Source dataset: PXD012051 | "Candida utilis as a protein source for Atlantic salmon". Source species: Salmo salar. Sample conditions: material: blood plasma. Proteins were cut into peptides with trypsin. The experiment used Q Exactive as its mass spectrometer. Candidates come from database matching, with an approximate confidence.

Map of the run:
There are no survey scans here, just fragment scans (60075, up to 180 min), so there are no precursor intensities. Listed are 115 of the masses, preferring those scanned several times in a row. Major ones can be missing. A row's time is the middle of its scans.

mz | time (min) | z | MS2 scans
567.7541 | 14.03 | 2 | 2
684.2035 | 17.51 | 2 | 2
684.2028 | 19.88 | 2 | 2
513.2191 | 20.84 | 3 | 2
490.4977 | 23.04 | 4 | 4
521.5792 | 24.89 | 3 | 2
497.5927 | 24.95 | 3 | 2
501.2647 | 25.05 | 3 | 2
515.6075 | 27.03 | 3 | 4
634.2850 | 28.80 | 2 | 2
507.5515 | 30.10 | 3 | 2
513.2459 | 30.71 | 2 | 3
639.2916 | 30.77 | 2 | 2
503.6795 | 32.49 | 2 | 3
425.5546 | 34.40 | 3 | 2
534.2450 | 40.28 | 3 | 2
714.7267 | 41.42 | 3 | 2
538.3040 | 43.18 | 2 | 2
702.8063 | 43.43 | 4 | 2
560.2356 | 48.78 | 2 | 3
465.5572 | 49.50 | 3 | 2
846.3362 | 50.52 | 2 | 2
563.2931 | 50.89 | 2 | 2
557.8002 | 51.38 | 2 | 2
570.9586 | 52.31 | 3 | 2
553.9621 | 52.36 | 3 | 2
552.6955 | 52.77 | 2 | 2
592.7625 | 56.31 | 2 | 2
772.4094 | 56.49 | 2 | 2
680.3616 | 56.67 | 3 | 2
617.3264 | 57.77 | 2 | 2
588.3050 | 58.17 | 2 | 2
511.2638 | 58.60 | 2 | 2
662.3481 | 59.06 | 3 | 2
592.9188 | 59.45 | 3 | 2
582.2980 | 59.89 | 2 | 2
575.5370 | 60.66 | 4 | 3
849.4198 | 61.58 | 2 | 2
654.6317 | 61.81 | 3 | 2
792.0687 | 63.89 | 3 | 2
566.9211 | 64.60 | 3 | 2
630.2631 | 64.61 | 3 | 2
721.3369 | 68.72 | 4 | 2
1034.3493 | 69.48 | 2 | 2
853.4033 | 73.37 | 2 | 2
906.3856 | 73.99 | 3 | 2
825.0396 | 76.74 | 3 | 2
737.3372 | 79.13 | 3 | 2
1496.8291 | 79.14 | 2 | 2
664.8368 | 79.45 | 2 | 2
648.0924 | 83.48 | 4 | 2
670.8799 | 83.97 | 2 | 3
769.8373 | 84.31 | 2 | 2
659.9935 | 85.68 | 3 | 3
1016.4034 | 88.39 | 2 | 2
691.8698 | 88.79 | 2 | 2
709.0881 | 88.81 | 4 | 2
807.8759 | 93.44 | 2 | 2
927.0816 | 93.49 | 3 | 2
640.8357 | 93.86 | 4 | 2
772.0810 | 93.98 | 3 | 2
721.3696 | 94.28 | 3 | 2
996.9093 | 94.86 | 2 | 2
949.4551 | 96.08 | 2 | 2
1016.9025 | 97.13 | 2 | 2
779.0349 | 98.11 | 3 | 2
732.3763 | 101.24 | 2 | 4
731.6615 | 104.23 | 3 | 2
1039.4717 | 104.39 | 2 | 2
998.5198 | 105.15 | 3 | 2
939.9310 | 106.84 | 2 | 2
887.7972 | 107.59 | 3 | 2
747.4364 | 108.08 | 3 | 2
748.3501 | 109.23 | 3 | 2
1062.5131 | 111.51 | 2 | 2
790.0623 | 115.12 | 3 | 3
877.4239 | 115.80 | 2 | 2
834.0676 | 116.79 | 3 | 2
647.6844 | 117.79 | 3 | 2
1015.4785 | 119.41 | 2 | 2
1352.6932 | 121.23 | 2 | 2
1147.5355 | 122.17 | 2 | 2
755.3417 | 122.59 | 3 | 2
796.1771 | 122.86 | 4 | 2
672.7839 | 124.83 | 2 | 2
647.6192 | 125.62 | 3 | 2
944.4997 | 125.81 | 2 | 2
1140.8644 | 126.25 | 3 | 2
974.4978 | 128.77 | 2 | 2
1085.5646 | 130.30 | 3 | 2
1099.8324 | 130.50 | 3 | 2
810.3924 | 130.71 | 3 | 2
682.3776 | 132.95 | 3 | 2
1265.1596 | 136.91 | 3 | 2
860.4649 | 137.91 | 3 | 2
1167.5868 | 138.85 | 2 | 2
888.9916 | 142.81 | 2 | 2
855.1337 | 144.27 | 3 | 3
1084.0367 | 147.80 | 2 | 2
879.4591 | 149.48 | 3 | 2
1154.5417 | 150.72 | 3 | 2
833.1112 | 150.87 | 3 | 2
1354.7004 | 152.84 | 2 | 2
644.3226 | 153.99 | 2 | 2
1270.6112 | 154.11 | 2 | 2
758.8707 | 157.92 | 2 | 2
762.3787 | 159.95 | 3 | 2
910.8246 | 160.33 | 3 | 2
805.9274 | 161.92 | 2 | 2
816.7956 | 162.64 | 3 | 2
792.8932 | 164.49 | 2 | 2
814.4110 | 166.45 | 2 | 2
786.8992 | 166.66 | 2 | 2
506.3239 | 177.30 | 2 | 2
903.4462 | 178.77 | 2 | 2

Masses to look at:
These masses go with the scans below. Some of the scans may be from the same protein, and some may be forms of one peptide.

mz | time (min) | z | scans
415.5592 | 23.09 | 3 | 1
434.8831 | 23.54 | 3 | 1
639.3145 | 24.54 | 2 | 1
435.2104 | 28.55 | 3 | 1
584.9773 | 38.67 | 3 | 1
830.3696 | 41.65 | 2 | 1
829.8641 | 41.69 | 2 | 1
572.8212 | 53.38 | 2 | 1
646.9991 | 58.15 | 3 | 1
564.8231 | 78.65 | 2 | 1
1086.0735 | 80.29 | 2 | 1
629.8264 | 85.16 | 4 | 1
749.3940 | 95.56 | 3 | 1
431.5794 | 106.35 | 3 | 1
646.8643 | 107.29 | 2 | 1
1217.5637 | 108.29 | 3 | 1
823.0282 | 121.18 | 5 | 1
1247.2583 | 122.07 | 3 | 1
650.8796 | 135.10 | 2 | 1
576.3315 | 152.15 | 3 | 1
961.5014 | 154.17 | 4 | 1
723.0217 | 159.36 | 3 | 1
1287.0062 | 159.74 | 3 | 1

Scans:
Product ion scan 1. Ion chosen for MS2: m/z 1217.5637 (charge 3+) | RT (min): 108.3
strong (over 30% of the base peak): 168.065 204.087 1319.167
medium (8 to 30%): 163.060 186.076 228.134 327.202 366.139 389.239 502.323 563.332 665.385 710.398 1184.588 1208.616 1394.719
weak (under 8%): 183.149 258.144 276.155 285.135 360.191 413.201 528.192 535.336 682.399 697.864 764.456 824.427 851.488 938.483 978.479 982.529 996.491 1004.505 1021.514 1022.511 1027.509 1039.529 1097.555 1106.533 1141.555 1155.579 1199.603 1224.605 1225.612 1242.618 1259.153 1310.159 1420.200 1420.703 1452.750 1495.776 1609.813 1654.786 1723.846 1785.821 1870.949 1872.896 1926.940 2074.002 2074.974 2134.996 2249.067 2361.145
Top hit: no reliable match

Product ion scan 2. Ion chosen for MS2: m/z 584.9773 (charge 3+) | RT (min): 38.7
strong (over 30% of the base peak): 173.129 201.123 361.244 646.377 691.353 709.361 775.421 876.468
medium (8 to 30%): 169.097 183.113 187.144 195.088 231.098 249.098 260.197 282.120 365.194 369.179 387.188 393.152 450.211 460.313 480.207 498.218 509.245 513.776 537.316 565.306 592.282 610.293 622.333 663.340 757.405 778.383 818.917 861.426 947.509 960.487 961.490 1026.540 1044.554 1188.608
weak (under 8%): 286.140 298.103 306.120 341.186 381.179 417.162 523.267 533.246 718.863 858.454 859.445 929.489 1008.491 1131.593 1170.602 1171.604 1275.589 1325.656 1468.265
Top hit: VTVQHGSPATEGEVTLK (99%)
Protein: Alpha-2-macroglobulin (LOC106580921, A0A1S3NRT6)
Peak assignments: 169.097 internal-PA | 173.129 a2 | 183.113 b2-H2O | 195.088 internal-HG | 201.123 b2 | 231.098 internal-TE | 260.197 y2 | 282.120 internal-HGS | 286.140 internal-GEV | 361.244 y3 | 365.194 internal-VQH | 387.188 internal-GEVT | 417.162 internal-TEGE | 460.313 y4 | 513.776 y10-H2O++ | 537.316 a5 | 565.306 b5 | 622.333 b6 | 646.377 y6 | 663.340 y13++ | 691.353 b7-H2O | 709.361 b7 | 718.863 y14-NH3++ | 757.405 y7-H2O | 775.421 y7 | 818.917 y16-NH3++ | 858.454 y8-H2O | 859.445 b9-H2O | 876.468 y8 | 929.489 y9-H2O | 947.509 y9 | 960.487 b10-H2O | 961.490 b10-H2O 13C | 1026.540 y10-H2O | 1044.554 y10 | 1131.593 y11 | 1170.602 y12-H2O | 1188.608 y12 | 1275.589 b13-H2O | 1325.656 y13

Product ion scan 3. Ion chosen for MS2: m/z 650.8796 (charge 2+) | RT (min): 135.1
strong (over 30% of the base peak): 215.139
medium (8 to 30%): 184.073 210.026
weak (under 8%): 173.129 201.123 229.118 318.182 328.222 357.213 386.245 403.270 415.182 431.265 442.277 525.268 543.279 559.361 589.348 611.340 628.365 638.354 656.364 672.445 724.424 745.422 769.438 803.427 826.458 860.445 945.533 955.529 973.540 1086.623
Top hit: LDADKIFGLLPV (99%)
Protein: Alpha-2-macroglobulin (LOC106580921, A0A1S3NRT6)
Peak assignments: 201.123 a2 | 215.139 y2 | 229.118 b2 | 318.182 internal-IFG | 328.222 y3 | 357.213 internal-DKI | 415.182 b4 | 431.265 internal-IFGL | 525.268 b5-H2O | 543.279 b5 | 628.365 a6 | 638.354 b6-H2O | 656.364 b6 | 803.427 b7 | 860.445 b8 | 955.529 b9-H2O | 973.540 b9 | 1086.623 b10

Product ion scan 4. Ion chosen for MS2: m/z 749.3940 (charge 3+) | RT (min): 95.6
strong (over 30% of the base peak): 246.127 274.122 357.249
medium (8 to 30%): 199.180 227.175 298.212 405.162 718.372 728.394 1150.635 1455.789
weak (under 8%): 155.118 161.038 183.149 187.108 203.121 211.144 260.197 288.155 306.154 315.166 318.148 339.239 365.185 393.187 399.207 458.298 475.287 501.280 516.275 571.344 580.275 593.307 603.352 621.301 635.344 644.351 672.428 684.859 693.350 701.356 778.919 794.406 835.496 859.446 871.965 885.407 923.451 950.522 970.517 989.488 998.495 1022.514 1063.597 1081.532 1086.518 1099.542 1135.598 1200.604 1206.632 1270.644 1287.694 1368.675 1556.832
Top hit: C(+57.02)IMVSVTPAHSLDYTLTPLK (99%)
Protein: Alpha-2-macroglobulin (LOC106580921, A0A1S3NRT6)
Peak assignments: 183.149 internal-PL-CO | 187.108 internal-VS | 211.144 internal-PL | 246.127 a2 | 260.197 y2 | 274.122 b2 | 288.155 internal-SVT | 306.154 internal-PAH | 318.148 internal-MVS | 339.239 y3-H2O | 357.249 y3 | 393.187 internal-PAHS | 405.162 b3 | 458.298 y4 | 621.301 internal-PAHSLD | 635.344 y11-H2O++ | 644.351 y11++ | 672.428 y6 | 728.394 y13++ | 778.919 y14++ | 835.496 y7 | 871.965 y16++ | 950.522 y8 | 1063.597 y9 | 1150.635 y10 | 1287.694 y11 | 1455.789 y13 | 1556.832 y14

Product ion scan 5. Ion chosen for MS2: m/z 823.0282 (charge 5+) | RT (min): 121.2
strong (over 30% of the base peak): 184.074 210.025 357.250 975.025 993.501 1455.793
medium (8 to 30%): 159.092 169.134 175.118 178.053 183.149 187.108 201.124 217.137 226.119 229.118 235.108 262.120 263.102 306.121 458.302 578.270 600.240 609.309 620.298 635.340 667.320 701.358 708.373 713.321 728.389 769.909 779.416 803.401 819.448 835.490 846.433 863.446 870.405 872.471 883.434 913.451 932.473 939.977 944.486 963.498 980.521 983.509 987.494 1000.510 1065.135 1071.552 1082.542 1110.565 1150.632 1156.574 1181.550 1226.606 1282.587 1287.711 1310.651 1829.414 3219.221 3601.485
Top hit: GEHFELKATVFNYLSKC(+57.02)IMVSVTPAHSLDYTLTPLK via the M+1 peak (55%)
Protein: Alpha-2-macroglobulin (LOC106580921, A0A1S3NRT6), if the peptide is right
Peak assignments: 306.121 b3-H2O | 357.250 y3 | 458.302 y4 | 600.240 b5 | 635.340 y11-H2O++ | 713.321 b6 | 728.389 y13++ | 769.909 y14-H2O++ | 819.448 y15-H2O++ | 835.490 y7 | 863.446 y16-NH3++ | 987.494 b26+++ | 1150.632 y10 | 1287.711 y11 | 1455.793 y13

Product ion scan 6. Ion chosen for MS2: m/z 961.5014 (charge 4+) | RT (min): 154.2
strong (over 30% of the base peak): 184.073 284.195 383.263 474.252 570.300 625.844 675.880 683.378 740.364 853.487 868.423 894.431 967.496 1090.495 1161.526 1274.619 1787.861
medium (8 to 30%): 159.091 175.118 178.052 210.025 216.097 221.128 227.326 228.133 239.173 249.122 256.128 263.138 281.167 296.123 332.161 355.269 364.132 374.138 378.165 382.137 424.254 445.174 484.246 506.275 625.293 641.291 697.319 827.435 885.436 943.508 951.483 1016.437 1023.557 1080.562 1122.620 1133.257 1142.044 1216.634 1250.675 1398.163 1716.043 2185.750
Top hit: LAVVPEM(+15.99)APVVQVLVYSMLPSETVIAHSMNFPTEK (90%)
Protein: Alpha-2-macroglobulin (LOC106580921, A0A1S3NRT6)
Peak assignments: 284.195 b3 | 332.161 internal-SML | 355.269 a4 | 374.138 internal-PEM(+15.99) | 383.263 b4 | 424.254 internal-PVVQ | 445.174 internal-PEM(+15.99)A | 474.252 y4 | 641.291 internal-PEM(+15.99)APV | 827.435 b8 | 885.436 y16-H2O++ | 894.431 y16++ | 1023.557 b10 | 1090.495 y9 | 1122.620 b11 | 1161.526 y10 | 1250.675 b12 | 1274.619 y11 | 1787.861 y16

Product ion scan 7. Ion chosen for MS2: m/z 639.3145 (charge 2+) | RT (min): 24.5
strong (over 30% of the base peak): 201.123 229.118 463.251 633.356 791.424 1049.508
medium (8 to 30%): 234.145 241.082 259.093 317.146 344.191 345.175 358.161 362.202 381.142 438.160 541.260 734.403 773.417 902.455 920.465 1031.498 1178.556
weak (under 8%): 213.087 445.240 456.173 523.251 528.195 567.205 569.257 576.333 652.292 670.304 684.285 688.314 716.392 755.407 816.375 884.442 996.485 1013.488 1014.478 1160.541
Top hit: VEEEGTGITQSK (99%)
Protein: Alpha-2-macroglobulin (LOC106580921, A0A1S3NRT6)
Peak assignments: 201.123 a2 | 229.118 b2 | 234.145 y2 | 241.082 internal-EE-H2O | 259.093 internal-EE | 317.146 internal-TQS | 344.191 y3-H2O | 345.175 y3-NH3 | 358.161 b3 | 362.202 y3 | 445.240 y4-H2O | 463.251 y4 | 576.333 y5 | 633.356 y6 | 684.285 b7-H2O | 716.392 y7-H2O | 734.403 y7 | 773.417 y8-H2O | 791.424 y8 | 902.455 y9-H2O | 920.465 y9 | 1031.498 y10-H2O | 1049.508 y10 | 1160.541 y11-H2O | 1178.556 y11

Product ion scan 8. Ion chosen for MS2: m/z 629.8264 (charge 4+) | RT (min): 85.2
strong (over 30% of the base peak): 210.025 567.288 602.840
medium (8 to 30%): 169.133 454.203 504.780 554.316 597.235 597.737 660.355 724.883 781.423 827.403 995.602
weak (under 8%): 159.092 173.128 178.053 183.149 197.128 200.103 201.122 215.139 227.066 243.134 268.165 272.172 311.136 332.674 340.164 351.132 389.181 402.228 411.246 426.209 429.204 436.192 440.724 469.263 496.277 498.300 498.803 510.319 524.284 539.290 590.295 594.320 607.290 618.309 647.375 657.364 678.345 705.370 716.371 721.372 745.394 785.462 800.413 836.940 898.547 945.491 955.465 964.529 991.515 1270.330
Top hit: (+43.01)-ATTHIPYQLEDPVAC(+57.02)LHVRPR (85%)
Protein: Alpha-2-macroglobulin (LOC106580921, A0A1S3NRT6)
Peak assignments: 169.133 internal-PV-CO | 197.128 internal-PV | 215.139 internal-LE-CO | 243.134 internal-LE | 268.165 internal-PVA | 272.172 y2 | 332.674 b6++ | 340.164 internal-TTH | 389.181 internal-PYQ | 402.228 y10+++ | 411.246 y3-NH3 | 426.209 a4 | 436.192 b4-H2O | 454.203 b4 | 469.263 y7++ | 504.780 y8++ | 510.319 y4-NH3 | 539.290 a5 | 554.316 y9++ | 567.288 b5 | 590.295 b10-H2O++ | 594.320 y10-NH3++ | 602.840 y10++ | 647.375 y5-NH3 | 660.355 y11++ | 724.883 y12++ | 781.423 y13++ | 827.403 b7 | 836.940 y14-NH3++ | 955.465 b8 | 991.515 y8-NH3

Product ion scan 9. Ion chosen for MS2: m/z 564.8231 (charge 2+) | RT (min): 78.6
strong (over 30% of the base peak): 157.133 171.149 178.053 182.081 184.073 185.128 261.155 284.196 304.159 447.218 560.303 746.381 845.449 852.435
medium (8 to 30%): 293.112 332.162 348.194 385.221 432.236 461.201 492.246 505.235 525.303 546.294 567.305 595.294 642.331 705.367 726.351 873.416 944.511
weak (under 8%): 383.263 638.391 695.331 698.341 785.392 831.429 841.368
Top hit: AIVVWIGENK (99%)
Protein: Alpha-2-macroglobulin (LOC106580921, A0A1S3NRT6)
Peak assignments: 157.133 a2 | 185.128 b2 | 261.155 y2 | 284.196 b3 | 383.263 b4 | 385.221 internal-VVW | 447.218 y4 | 560.303 y5 | 746.381 y6 | 845.449 y7 | 944.511 y8

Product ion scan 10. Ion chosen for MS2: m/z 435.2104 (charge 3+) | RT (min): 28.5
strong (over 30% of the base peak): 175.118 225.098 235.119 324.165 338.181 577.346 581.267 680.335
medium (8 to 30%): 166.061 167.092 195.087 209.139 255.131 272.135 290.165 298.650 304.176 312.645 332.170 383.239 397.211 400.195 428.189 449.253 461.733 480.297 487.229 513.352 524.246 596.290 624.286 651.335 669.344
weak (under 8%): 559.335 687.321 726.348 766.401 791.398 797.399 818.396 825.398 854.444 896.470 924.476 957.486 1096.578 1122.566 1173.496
Top hit: SHVYHVGFSN(+0.98)R (95%)
Protein: Alpha-2-macroglobulin (LOC106580921, A0A1S3NRT6)
Peak assignments: 175.118 y1 | 225.098 b2 | 272.135 y2-H2O | 312.645 b5++ | 324.165 b3 | 400.195 y7-H2O++ | 487.229 b4 | 524.246 y4 | 581.267 y5 | 596.290 a5 | 624.286 b5 | 680.335 y6

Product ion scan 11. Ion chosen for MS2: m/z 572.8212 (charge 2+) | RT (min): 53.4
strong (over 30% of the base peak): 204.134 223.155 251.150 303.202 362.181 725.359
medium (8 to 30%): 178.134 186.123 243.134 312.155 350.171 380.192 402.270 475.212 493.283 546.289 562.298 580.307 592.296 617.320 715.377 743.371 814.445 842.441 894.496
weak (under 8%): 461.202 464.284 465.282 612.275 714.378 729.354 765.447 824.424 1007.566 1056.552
Top hit: HIELSYVVGK (99%)
Protein: Alpha-2-macroglobulin (LOC106580921, A0A1S3NRT6)
Peak assignments: 186.123 y2-H2O | 204.134 y2 | 223.155 a2 | 243.134 internal-IE | 251.150 b2 | 303.202 y3 | 350.171 internal-SYV | 362.181 b3-H2O | 380.192 b3 | 402.270 y4 | 562.298 b5-H2O | 580.307 b5 | 715.377 a6 | 725.359 b6-H2O | 743.371 b6 | 765.447 y7 | 814.445 a7 | 824.424 b7-H2O | 842.441 b7 | 894.496 y8 | 1007.566 y9

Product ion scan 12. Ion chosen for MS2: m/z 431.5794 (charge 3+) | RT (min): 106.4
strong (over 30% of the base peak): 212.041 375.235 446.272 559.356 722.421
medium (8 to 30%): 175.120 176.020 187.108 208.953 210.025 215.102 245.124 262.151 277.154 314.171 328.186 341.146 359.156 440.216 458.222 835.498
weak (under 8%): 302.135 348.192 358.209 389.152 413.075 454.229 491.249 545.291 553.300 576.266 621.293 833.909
Top hit: GSVDVLYLALSR (50%); or GSVDVIYLALSR (50%)
Protein: Alpha-2-macroglobulin (LOC106580921, A0A1S3NRT6)
Peak assignments for the leading candidate: 175.120 y1 | 187.108 internal-SV | 215.102 internal-VD | 245.124 y2-NH3 | 262.151 y2 | 277.154 internal-LY | 302.135 internal-SVD | 314.171 internal-VDV | 328.186 internal-DVL | 341.146 b4-H2O | 348.192 internal-YLA | 358.209 y3-NH3 | 359.156 b4 | 375.235 y3 | 440.216 b5-H2O | 446.272 y4 | 458.222 b5 | 491.249 internal-DVLY | 553.300 b6-H2O | 559.356 y5 | 722.421 y6 | 835.498 y7

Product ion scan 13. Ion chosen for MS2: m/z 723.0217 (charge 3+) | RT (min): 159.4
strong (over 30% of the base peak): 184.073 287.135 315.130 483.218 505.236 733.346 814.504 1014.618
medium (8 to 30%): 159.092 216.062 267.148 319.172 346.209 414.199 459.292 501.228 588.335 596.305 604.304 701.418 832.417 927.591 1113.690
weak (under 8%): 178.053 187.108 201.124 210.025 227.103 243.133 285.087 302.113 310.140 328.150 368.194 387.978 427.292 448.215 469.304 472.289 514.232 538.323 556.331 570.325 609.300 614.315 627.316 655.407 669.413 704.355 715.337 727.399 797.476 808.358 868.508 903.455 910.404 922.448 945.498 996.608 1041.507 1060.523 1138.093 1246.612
Top hit: FFPETWIWDLVEVGESGR (99%)
Protein: Alpha-2-macroglobulin (LOC106580921, A0A1S3NRT6)
Peak assignments: 159.092 W immonium | 267.148 a2 | 310.140 internal-PET-H2O | 319.172 y3 | 328.150 internal-PET | 448.215 y4 | 505.236 y5 | 514.232 internal-PETW | 604.304 y6 | 627.316 internal-PETWI | 715.337 y7-H2O | 733.346 y7 | 808.358 b6 | 832.417 y8 | 945.498 y9 | 1060.523 y10 | 1246.612 y11

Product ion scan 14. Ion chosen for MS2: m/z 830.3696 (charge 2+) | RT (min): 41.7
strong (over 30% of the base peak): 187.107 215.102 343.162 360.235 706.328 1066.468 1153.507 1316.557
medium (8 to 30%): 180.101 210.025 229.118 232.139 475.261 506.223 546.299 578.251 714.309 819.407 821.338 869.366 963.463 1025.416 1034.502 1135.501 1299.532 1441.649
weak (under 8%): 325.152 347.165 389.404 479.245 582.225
Top hit: DVQYSSC(+57.02)LC(+57.02)AN(+0.98)GRK via the M+1 peak (35%)
Protein: Alpha-2-macroglobulin (LOC106580921, A0A1S3NRT6), if the peptide is right
Peak assignments: 187.107 a2 | 215.102 b2 | 325.152 b3-H2O | 343.162 b3 | 360.235 y3 | 475.261 y4 | 506.223 b4 | 546.299 y5 | 706.328 y6 | 714.309 y12-NH3++ | 819.407 y7 | 1066.468 y9 | 1135.501 y10-H2O | 1153.507 y10 | 1299.532 y11-NH3 | 1316.557 y11

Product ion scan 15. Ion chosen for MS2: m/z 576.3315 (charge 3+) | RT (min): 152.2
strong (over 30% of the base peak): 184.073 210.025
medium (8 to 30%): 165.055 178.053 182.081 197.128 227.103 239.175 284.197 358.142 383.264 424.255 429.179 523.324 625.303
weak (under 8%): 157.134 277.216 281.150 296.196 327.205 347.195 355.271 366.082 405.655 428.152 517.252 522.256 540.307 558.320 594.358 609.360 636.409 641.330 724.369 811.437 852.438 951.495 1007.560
Top hit: LAVVPEMAPVVQVLVY (90%)
Protein: Alpha-2-macroglobulin (LOC106580921, A0A1S3NRT6)
Peak assignments: 157.134 a2 | 182.081 y1 | 281.150 y2 | 284.197 b3 | 296.196 internal-VVP | 327.205 internal-VVQ | 355.271 a4 | 358.142 internal-PEM | 383.264 b4 | 424.255 internal-PVVQ | 429.179 internal-PEMA | 523.324 internal-PVVQV | 609.360 b6 | 625.303 internal-PEMAPV | 636.409 internal-PVVQVL | 811.437 b8 | 1007.560 b10

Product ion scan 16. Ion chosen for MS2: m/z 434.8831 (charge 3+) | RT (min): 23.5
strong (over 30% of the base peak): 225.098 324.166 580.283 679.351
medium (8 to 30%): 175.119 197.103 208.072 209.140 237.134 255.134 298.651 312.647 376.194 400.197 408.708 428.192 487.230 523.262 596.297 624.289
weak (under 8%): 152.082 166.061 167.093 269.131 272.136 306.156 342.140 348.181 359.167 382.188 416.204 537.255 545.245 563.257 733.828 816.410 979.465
Relative to scan 10, the neutral mass is about 0.98 Da lighter. Recurring here: that scan's b2, b3, b4, b5, b5++ and y1. Moved by the same mass: scan 10's y4 to 523.262, y5 to 580.283, y6 to 679.351.
Top hit: SHVYHVGFSNR (99%)
Protein: Alpha-2-macroglobulin (LOC106580921, A0A1S3NRT6)
Peak assignments: 175.119 y1 | 197.103 a2 | 209.140 internal-HV-CO | 225.098 b2 | 237.134 internal-HV | 272.136 y2-NH3 | 306.156 b3-H2O | 312.647 b5++ | 324.166 b3 | 359.167 y3-NH3 | 376.194 y3 | 400.197 y7-NH3++ | 408.708 y7++ | 487.230 b4 | 523.262 y4 | 537.255 internal-HVYH | 563.257 y5-NH3 | 580.283 y5 | 596.297 a5 | 624.289 b5 | 679.351 y6 | 816.410 y7 | 979.465 y8

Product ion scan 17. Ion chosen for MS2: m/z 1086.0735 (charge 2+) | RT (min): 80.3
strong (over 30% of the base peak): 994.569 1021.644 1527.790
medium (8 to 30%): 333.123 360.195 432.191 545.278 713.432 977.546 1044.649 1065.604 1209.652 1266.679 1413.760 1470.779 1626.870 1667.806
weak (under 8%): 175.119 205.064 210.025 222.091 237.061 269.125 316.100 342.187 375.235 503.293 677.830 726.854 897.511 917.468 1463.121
Top hit: LVM(+15.99)GQVGGFGGSAPPSPIQTVR (90%)
Protein: Alpha-2-macroglobulin (LOC106580921, A0A1S3NRT6)
Peak assignments: 175.119 y1 | 205.064 internal-M(+15.99)G | 333.123 internal-M(+15.99)GQ | 342.187 b3-H2O | 360.195 b3 | 375.235 y3 | 432.191 internal-VM(+15.99)GQ | 503.293 y4 | 545.278 b5 | 713.432 y6 | 897.511 y8 | 977.546 y9-NH3 | 994.569 y9 | 1065.604 y10 | 1209.652 y12 | 1266.679 y13 | 1413.760 y14 | 1470.779 y15 | 1527.790 y16 | 1626.870 y17

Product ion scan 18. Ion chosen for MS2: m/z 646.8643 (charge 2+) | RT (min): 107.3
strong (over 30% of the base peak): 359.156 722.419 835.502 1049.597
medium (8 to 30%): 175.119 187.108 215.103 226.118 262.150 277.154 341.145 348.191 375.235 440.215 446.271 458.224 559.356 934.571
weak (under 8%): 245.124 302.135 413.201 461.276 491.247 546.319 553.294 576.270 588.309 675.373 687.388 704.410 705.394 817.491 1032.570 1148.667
Top hit: GSVDVLYLALSR (50%); or GSVDVIYLALSR (50%)
Protein: Alpha-2-macroglobulin (LOC106580921, A0A1S3NRT6)
Peak assignments for the leading candidate: 175.119 y1 | 187.108 internal-SV | 215.103 internal-VD | 226.118 b3-H2O | 245.124 y2-NH3 | 262.150 y2 | 277.154 internal-LY | 302.135 internal-SVD | 341.145 b4-H2O | 348.191 internal-YLA | 359.156 b4 | 375.235 y3 | 440.215 b5-H2O | 446.271 y4 | 458.224 b5 | 461.276 internal-LYLA | 491.247 internal-DVLY | 553.294 b6-H2O | 559.356 y5 | 704.410 y6-H2O | 705.394 y6-NH3 | 722.419 y6 | 817.491 y7-H2O | 835.502 y7 | 934.571 y8 | 1032.570 y9-NH3 | 1049.597 y9 | 1148.667 y10

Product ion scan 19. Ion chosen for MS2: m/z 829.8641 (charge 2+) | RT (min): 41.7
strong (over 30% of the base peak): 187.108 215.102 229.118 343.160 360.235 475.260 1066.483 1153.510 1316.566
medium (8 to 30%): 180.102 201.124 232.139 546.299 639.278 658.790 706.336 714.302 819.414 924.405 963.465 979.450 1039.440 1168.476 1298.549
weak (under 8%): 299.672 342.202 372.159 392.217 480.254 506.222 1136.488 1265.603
Top hit: DVQYSSC(+57.02)LC(+57.02)AN(+0.98)GRK (99%)
Protein: Alpha-2-macroglobulin (LOC106580921, A0A1S3NRT6)
Peak assignments: 187.108 a2 | 215.102 b2 | 343.160 b3 | 360.235 y3 | 475.260 y4 | 506.222 b4 | 546.299 y5 | 658.790 y11++ | 706.336 y6 | 714.302 y12-NH3++ | 819.414 y7 | 979.450 y8 | 1066.483 y9 | 1136.488 y10-NH3 | 1153.510 y10 | 1298.549 y11-H2O | 1316.566 y11

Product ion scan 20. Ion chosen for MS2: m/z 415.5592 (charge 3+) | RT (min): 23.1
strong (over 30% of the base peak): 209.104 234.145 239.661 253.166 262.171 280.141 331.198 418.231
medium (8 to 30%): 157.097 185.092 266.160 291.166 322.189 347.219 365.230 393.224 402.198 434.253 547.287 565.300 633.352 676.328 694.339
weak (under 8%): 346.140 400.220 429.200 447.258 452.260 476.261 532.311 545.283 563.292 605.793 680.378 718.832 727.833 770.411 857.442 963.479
Top hit: HKVSVEFSPSK (99%)
Protein: Alpha-2-macroglobulin (LOC106580921, A0A1S3NRT6)
Peak assignments: 157.097 y3-H2O++ | 185.092 internal-SP | 234.145 y2 | 266.160 b2 | 331.198 y3 | 347.219 b3-H2O | 365.230 b3 | 400.220 y4-H2O | 418.231 y4 | 434.253 b4-H2O | 452.260 b4 | 547.287 y5-H2O | 565.300 y5 | 676.328 y6-H2O | 680.378 b6 | 694.339 y6

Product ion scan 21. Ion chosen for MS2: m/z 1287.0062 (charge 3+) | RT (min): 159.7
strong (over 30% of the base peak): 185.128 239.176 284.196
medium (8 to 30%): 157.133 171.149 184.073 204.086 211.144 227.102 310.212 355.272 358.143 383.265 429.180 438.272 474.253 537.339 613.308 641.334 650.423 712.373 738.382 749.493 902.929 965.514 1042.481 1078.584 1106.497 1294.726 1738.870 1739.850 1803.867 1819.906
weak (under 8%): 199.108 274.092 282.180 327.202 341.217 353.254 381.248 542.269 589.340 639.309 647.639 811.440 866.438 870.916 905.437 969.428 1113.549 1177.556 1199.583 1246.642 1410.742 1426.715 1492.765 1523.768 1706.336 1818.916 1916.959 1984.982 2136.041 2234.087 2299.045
Relative to scan 6, the neutral mass is about 16.02 Da heavier. Recurring here: scan 6's b3, b4 and y4. Shifted by that mass: scan 6's y9 to 1106.497, y16 to 1803.867.
Top hit: LAVVPEMAPVVQVLVYSM(+15.99)LPSETVIAHSM(+15.99)NFPTEK (90%)
Protein: Alpha-2-macroglobulin (LOC106580921, A0A1S3NRT6)
Peak assignments: 157.133 a2 | 185.128 b2 | 284.196 b3 | 327.202 internal-VVQ | 341.217 internal-QVL | 355.272 a4 | 358.143 internal-PEM | 383.265 b4 | 429.180 internal-PEMA | 474.253 y4 | 811.440 b8 | 905.437 y8-CH4SO | 969.428 y8 | 1106.497 y9 | 1426.715 y25++ | 1738.870 y31++ | 1739.850 y16-CH4SO | 1803.867 y16 | 1916.959 y17

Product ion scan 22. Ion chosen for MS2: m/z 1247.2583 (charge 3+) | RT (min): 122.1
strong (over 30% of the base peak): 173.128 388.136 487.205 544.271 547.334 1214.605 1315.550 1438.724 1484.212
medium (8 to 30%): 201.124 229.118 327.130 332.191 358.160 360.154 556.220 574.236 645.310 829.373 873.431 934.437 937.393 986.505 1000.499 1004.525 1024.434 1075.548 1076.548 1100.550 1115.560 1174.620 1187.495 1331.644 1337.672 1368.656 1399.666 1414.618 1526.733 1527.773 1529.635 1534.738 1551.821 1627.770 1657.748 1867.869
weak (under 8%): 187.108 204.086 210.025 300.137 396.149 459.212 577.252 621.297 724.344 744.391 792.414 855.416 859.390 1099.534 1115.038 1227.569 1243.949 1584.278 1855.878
Top hit: C(+39.99)IMVSVTPAHSLDYTLTPLKDVQYSSC(+57.02)LC(+57.02)ANGR (40%)
Protein: Alpha-2-macroglobulin (LOC106580921, A0A1S3NRT6), if the peptide is right
Peak assignments: 388.136 b3 | 459.212 a4 | 487.205 b4 | 556.220 b5-H2O | 574.236 b5 | 577.252 y5 | 621.297 internal-PAHSLD | 829.373 y14++ | 934.437 y16++ | 937.393 y8 | 1024.434 y9 | 1187.495 y10 | 1315.550 y11 | 1399.666 y24++ | 1414.618 y12 | 1529.635 y13 | 1657.748 y14 | 1867.869 y16

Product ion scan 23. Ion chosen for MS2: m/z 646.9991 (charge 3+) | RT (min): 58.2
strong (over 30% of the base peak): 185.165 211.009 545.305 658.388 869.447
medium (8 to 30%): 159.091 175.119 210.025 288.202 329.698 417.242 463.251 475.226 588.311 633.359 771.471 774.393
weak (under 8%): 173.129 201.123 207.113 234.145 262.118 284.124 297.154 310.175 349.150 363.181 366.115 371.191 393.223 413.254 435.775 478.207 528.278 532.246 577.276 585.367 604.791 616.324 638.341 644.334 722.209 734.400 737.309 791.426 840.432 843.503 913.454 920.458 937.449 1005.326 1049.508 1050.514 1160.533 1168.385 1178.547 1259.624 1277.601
Top hit: LSFNAKVEEEGTGITQSK via the M+1 peak (98%)
Protein: Alpha-2-macroglobulin (LOC106580921, A0A1S3NRT6)
Peak assignments: 173.129 a2 | 201.123 b2 | 234.145 y2 | 349.150 internal-SFN | 463.251 y4 | 616.324 y6-NH3 | 633.359 y6 | 644.334 b6-NH3 | 734.400 y7 | 774.393 y8-NH3 | 791.426 y8 | 869.447 y16++ | 920.458 y9 | 1049.508 y10 | 1050.514 y10 13C | 1160.533 y11-H2O | 1178.547 y11 | 1259.624 y12-H2O | 1277.601 y12

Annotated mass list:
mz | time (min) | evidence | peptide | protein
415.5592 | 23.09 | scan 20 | HKVSVEFSPSK | Alpha-2-macroglobulin (A0A1S3NRT6)
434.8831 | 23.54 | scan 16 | SHVYHVGFSNR | Alpha-2-macroglobulin (A0A1S3NRT6)
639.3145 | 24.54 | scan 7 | VEEEGTGITQSK | Alpha-2-macroglobulin (A0A1S3NRT6)
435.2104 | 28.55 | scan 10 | SHVYHVGFSN(+0.98)R | Alpha-2-macroglobulin (A0A1S3NRT6)
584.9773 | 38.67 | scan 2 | VTVQHGSPATEGEVTLK | Alpha-2-macroglobulin (A0A1S3NRT6)
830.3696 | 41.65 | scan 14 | DVQYSSC(+57.02)LC(+57.02)AN(+0.98)GRK via the M+1 peak (only a guess) | Alpha-2-macroglobulin (A0A1S3NRT6), if the peptide is right
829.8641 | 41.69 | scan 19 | DVQYSSC(+57.02)LC(+57.02)AN(+0.98)GRK | Alpha-2-macroglobulin (A0A1S3NRT6)
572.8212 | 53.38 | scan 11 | HIELSYVVGK | Alpha-2-macroglobulin (A0A1S3NRT6)
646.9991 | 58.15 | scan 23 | LSFNAKVEEEGTGITQSK via the M+1 peak | Alpha-2-macroglobulin (A0A1S3NRT6)
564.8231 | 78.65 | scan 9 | AIVVWIGENK | Alpha-2-macroglobulin (A0A1S3NRT6)
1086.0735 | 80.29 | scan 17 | LVM(+15.99)GQVGGFGGSAPPSPIQTVR | Alpha-2-macroglobulin (A0A1S3NRT6)
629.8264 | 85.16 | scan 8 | (+43.01)-ATTHIPYQLEDPVAC(+57.02)LHVRPR | Alpha-2-macroglobulin (A0A1S3NRT6)
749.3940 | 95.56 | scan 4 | C(+57.02)IMVSVTPAHSLDYTLTPLK | Alpha-2-macroglobulin (A0A1S3NRT6)
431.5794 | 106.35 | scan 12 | GSVDVLYLALSR (I or L uncertain) | Alpha-2-macroglobulin (A0A1S3NRT6)
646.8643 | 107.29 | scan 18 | GSVDVLYLALSR (I or L uncertain) | Alpha-2-macroglobulin (A0A1S3NRT6)
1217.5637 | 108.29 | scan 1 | unlabelled | -
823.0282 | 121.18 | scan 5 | GEHFELKATVFNYLSKC(+57.02)IMVSVTPAHSLDYTLTPLK via the M+1 peak (uncertain) | Alpha-2-macroglobulin (A0A1S3NRT6), if the peptide is right
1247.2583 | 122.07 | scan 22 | C(+39.99)IMVSVTPAHSLDYTLTPLKDVQYSSC(+57.02)LC(+57.02)ANGR (only a guess) | Alpha-2-macroglobulin (A0A1S3NRT6), if the peptide is right
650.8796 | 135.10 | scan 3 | LDADKIFGLLPV | Alpha-2-macroglobulin (A0A1S3NRT6)
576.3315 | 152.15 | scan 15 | LAVVPEMAPVVQVLVY | Alpha-2-macroglobulin (A0A1S3NRT6)
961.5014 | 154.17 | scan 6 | LAVVPEM(+15.99)APVVQVLVYSMLPSETVIAHSMNFPTEK | Alpha-2-macroglobulin (A0A1S3NRT6)
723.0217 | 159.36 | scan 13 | FFPETWIWDLVEVGESGR | Alpha-2-macroglobulin (A0A1S3NRT6)
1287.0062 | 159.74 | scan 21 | LAVVPEMAPVVQVLVYSM(+15.99)LPSETVIAHSM(+15.99)NFPTEK | Alpha-2-macroglobulin (A0A1S3NRT6)

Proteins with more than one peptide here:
- Scans 2, 3, 4, 6, 7, 8, 9, 10, 11, 12, 13, 15, 16, 17, 18, 19, 20, 21 and 23: 16 peptides of Alpha-2-macroglobulin (LOC106580921, A0A1S3NRT6). These scans cover residues 202-211, 329-346, 349-358, 505-516, 527-578, 582-592, 629-640, 642-662, 711-721, 727-748, 750-767 and 836-869 of its 1461 residues. Scans 5, 14 and 22 may belong here too.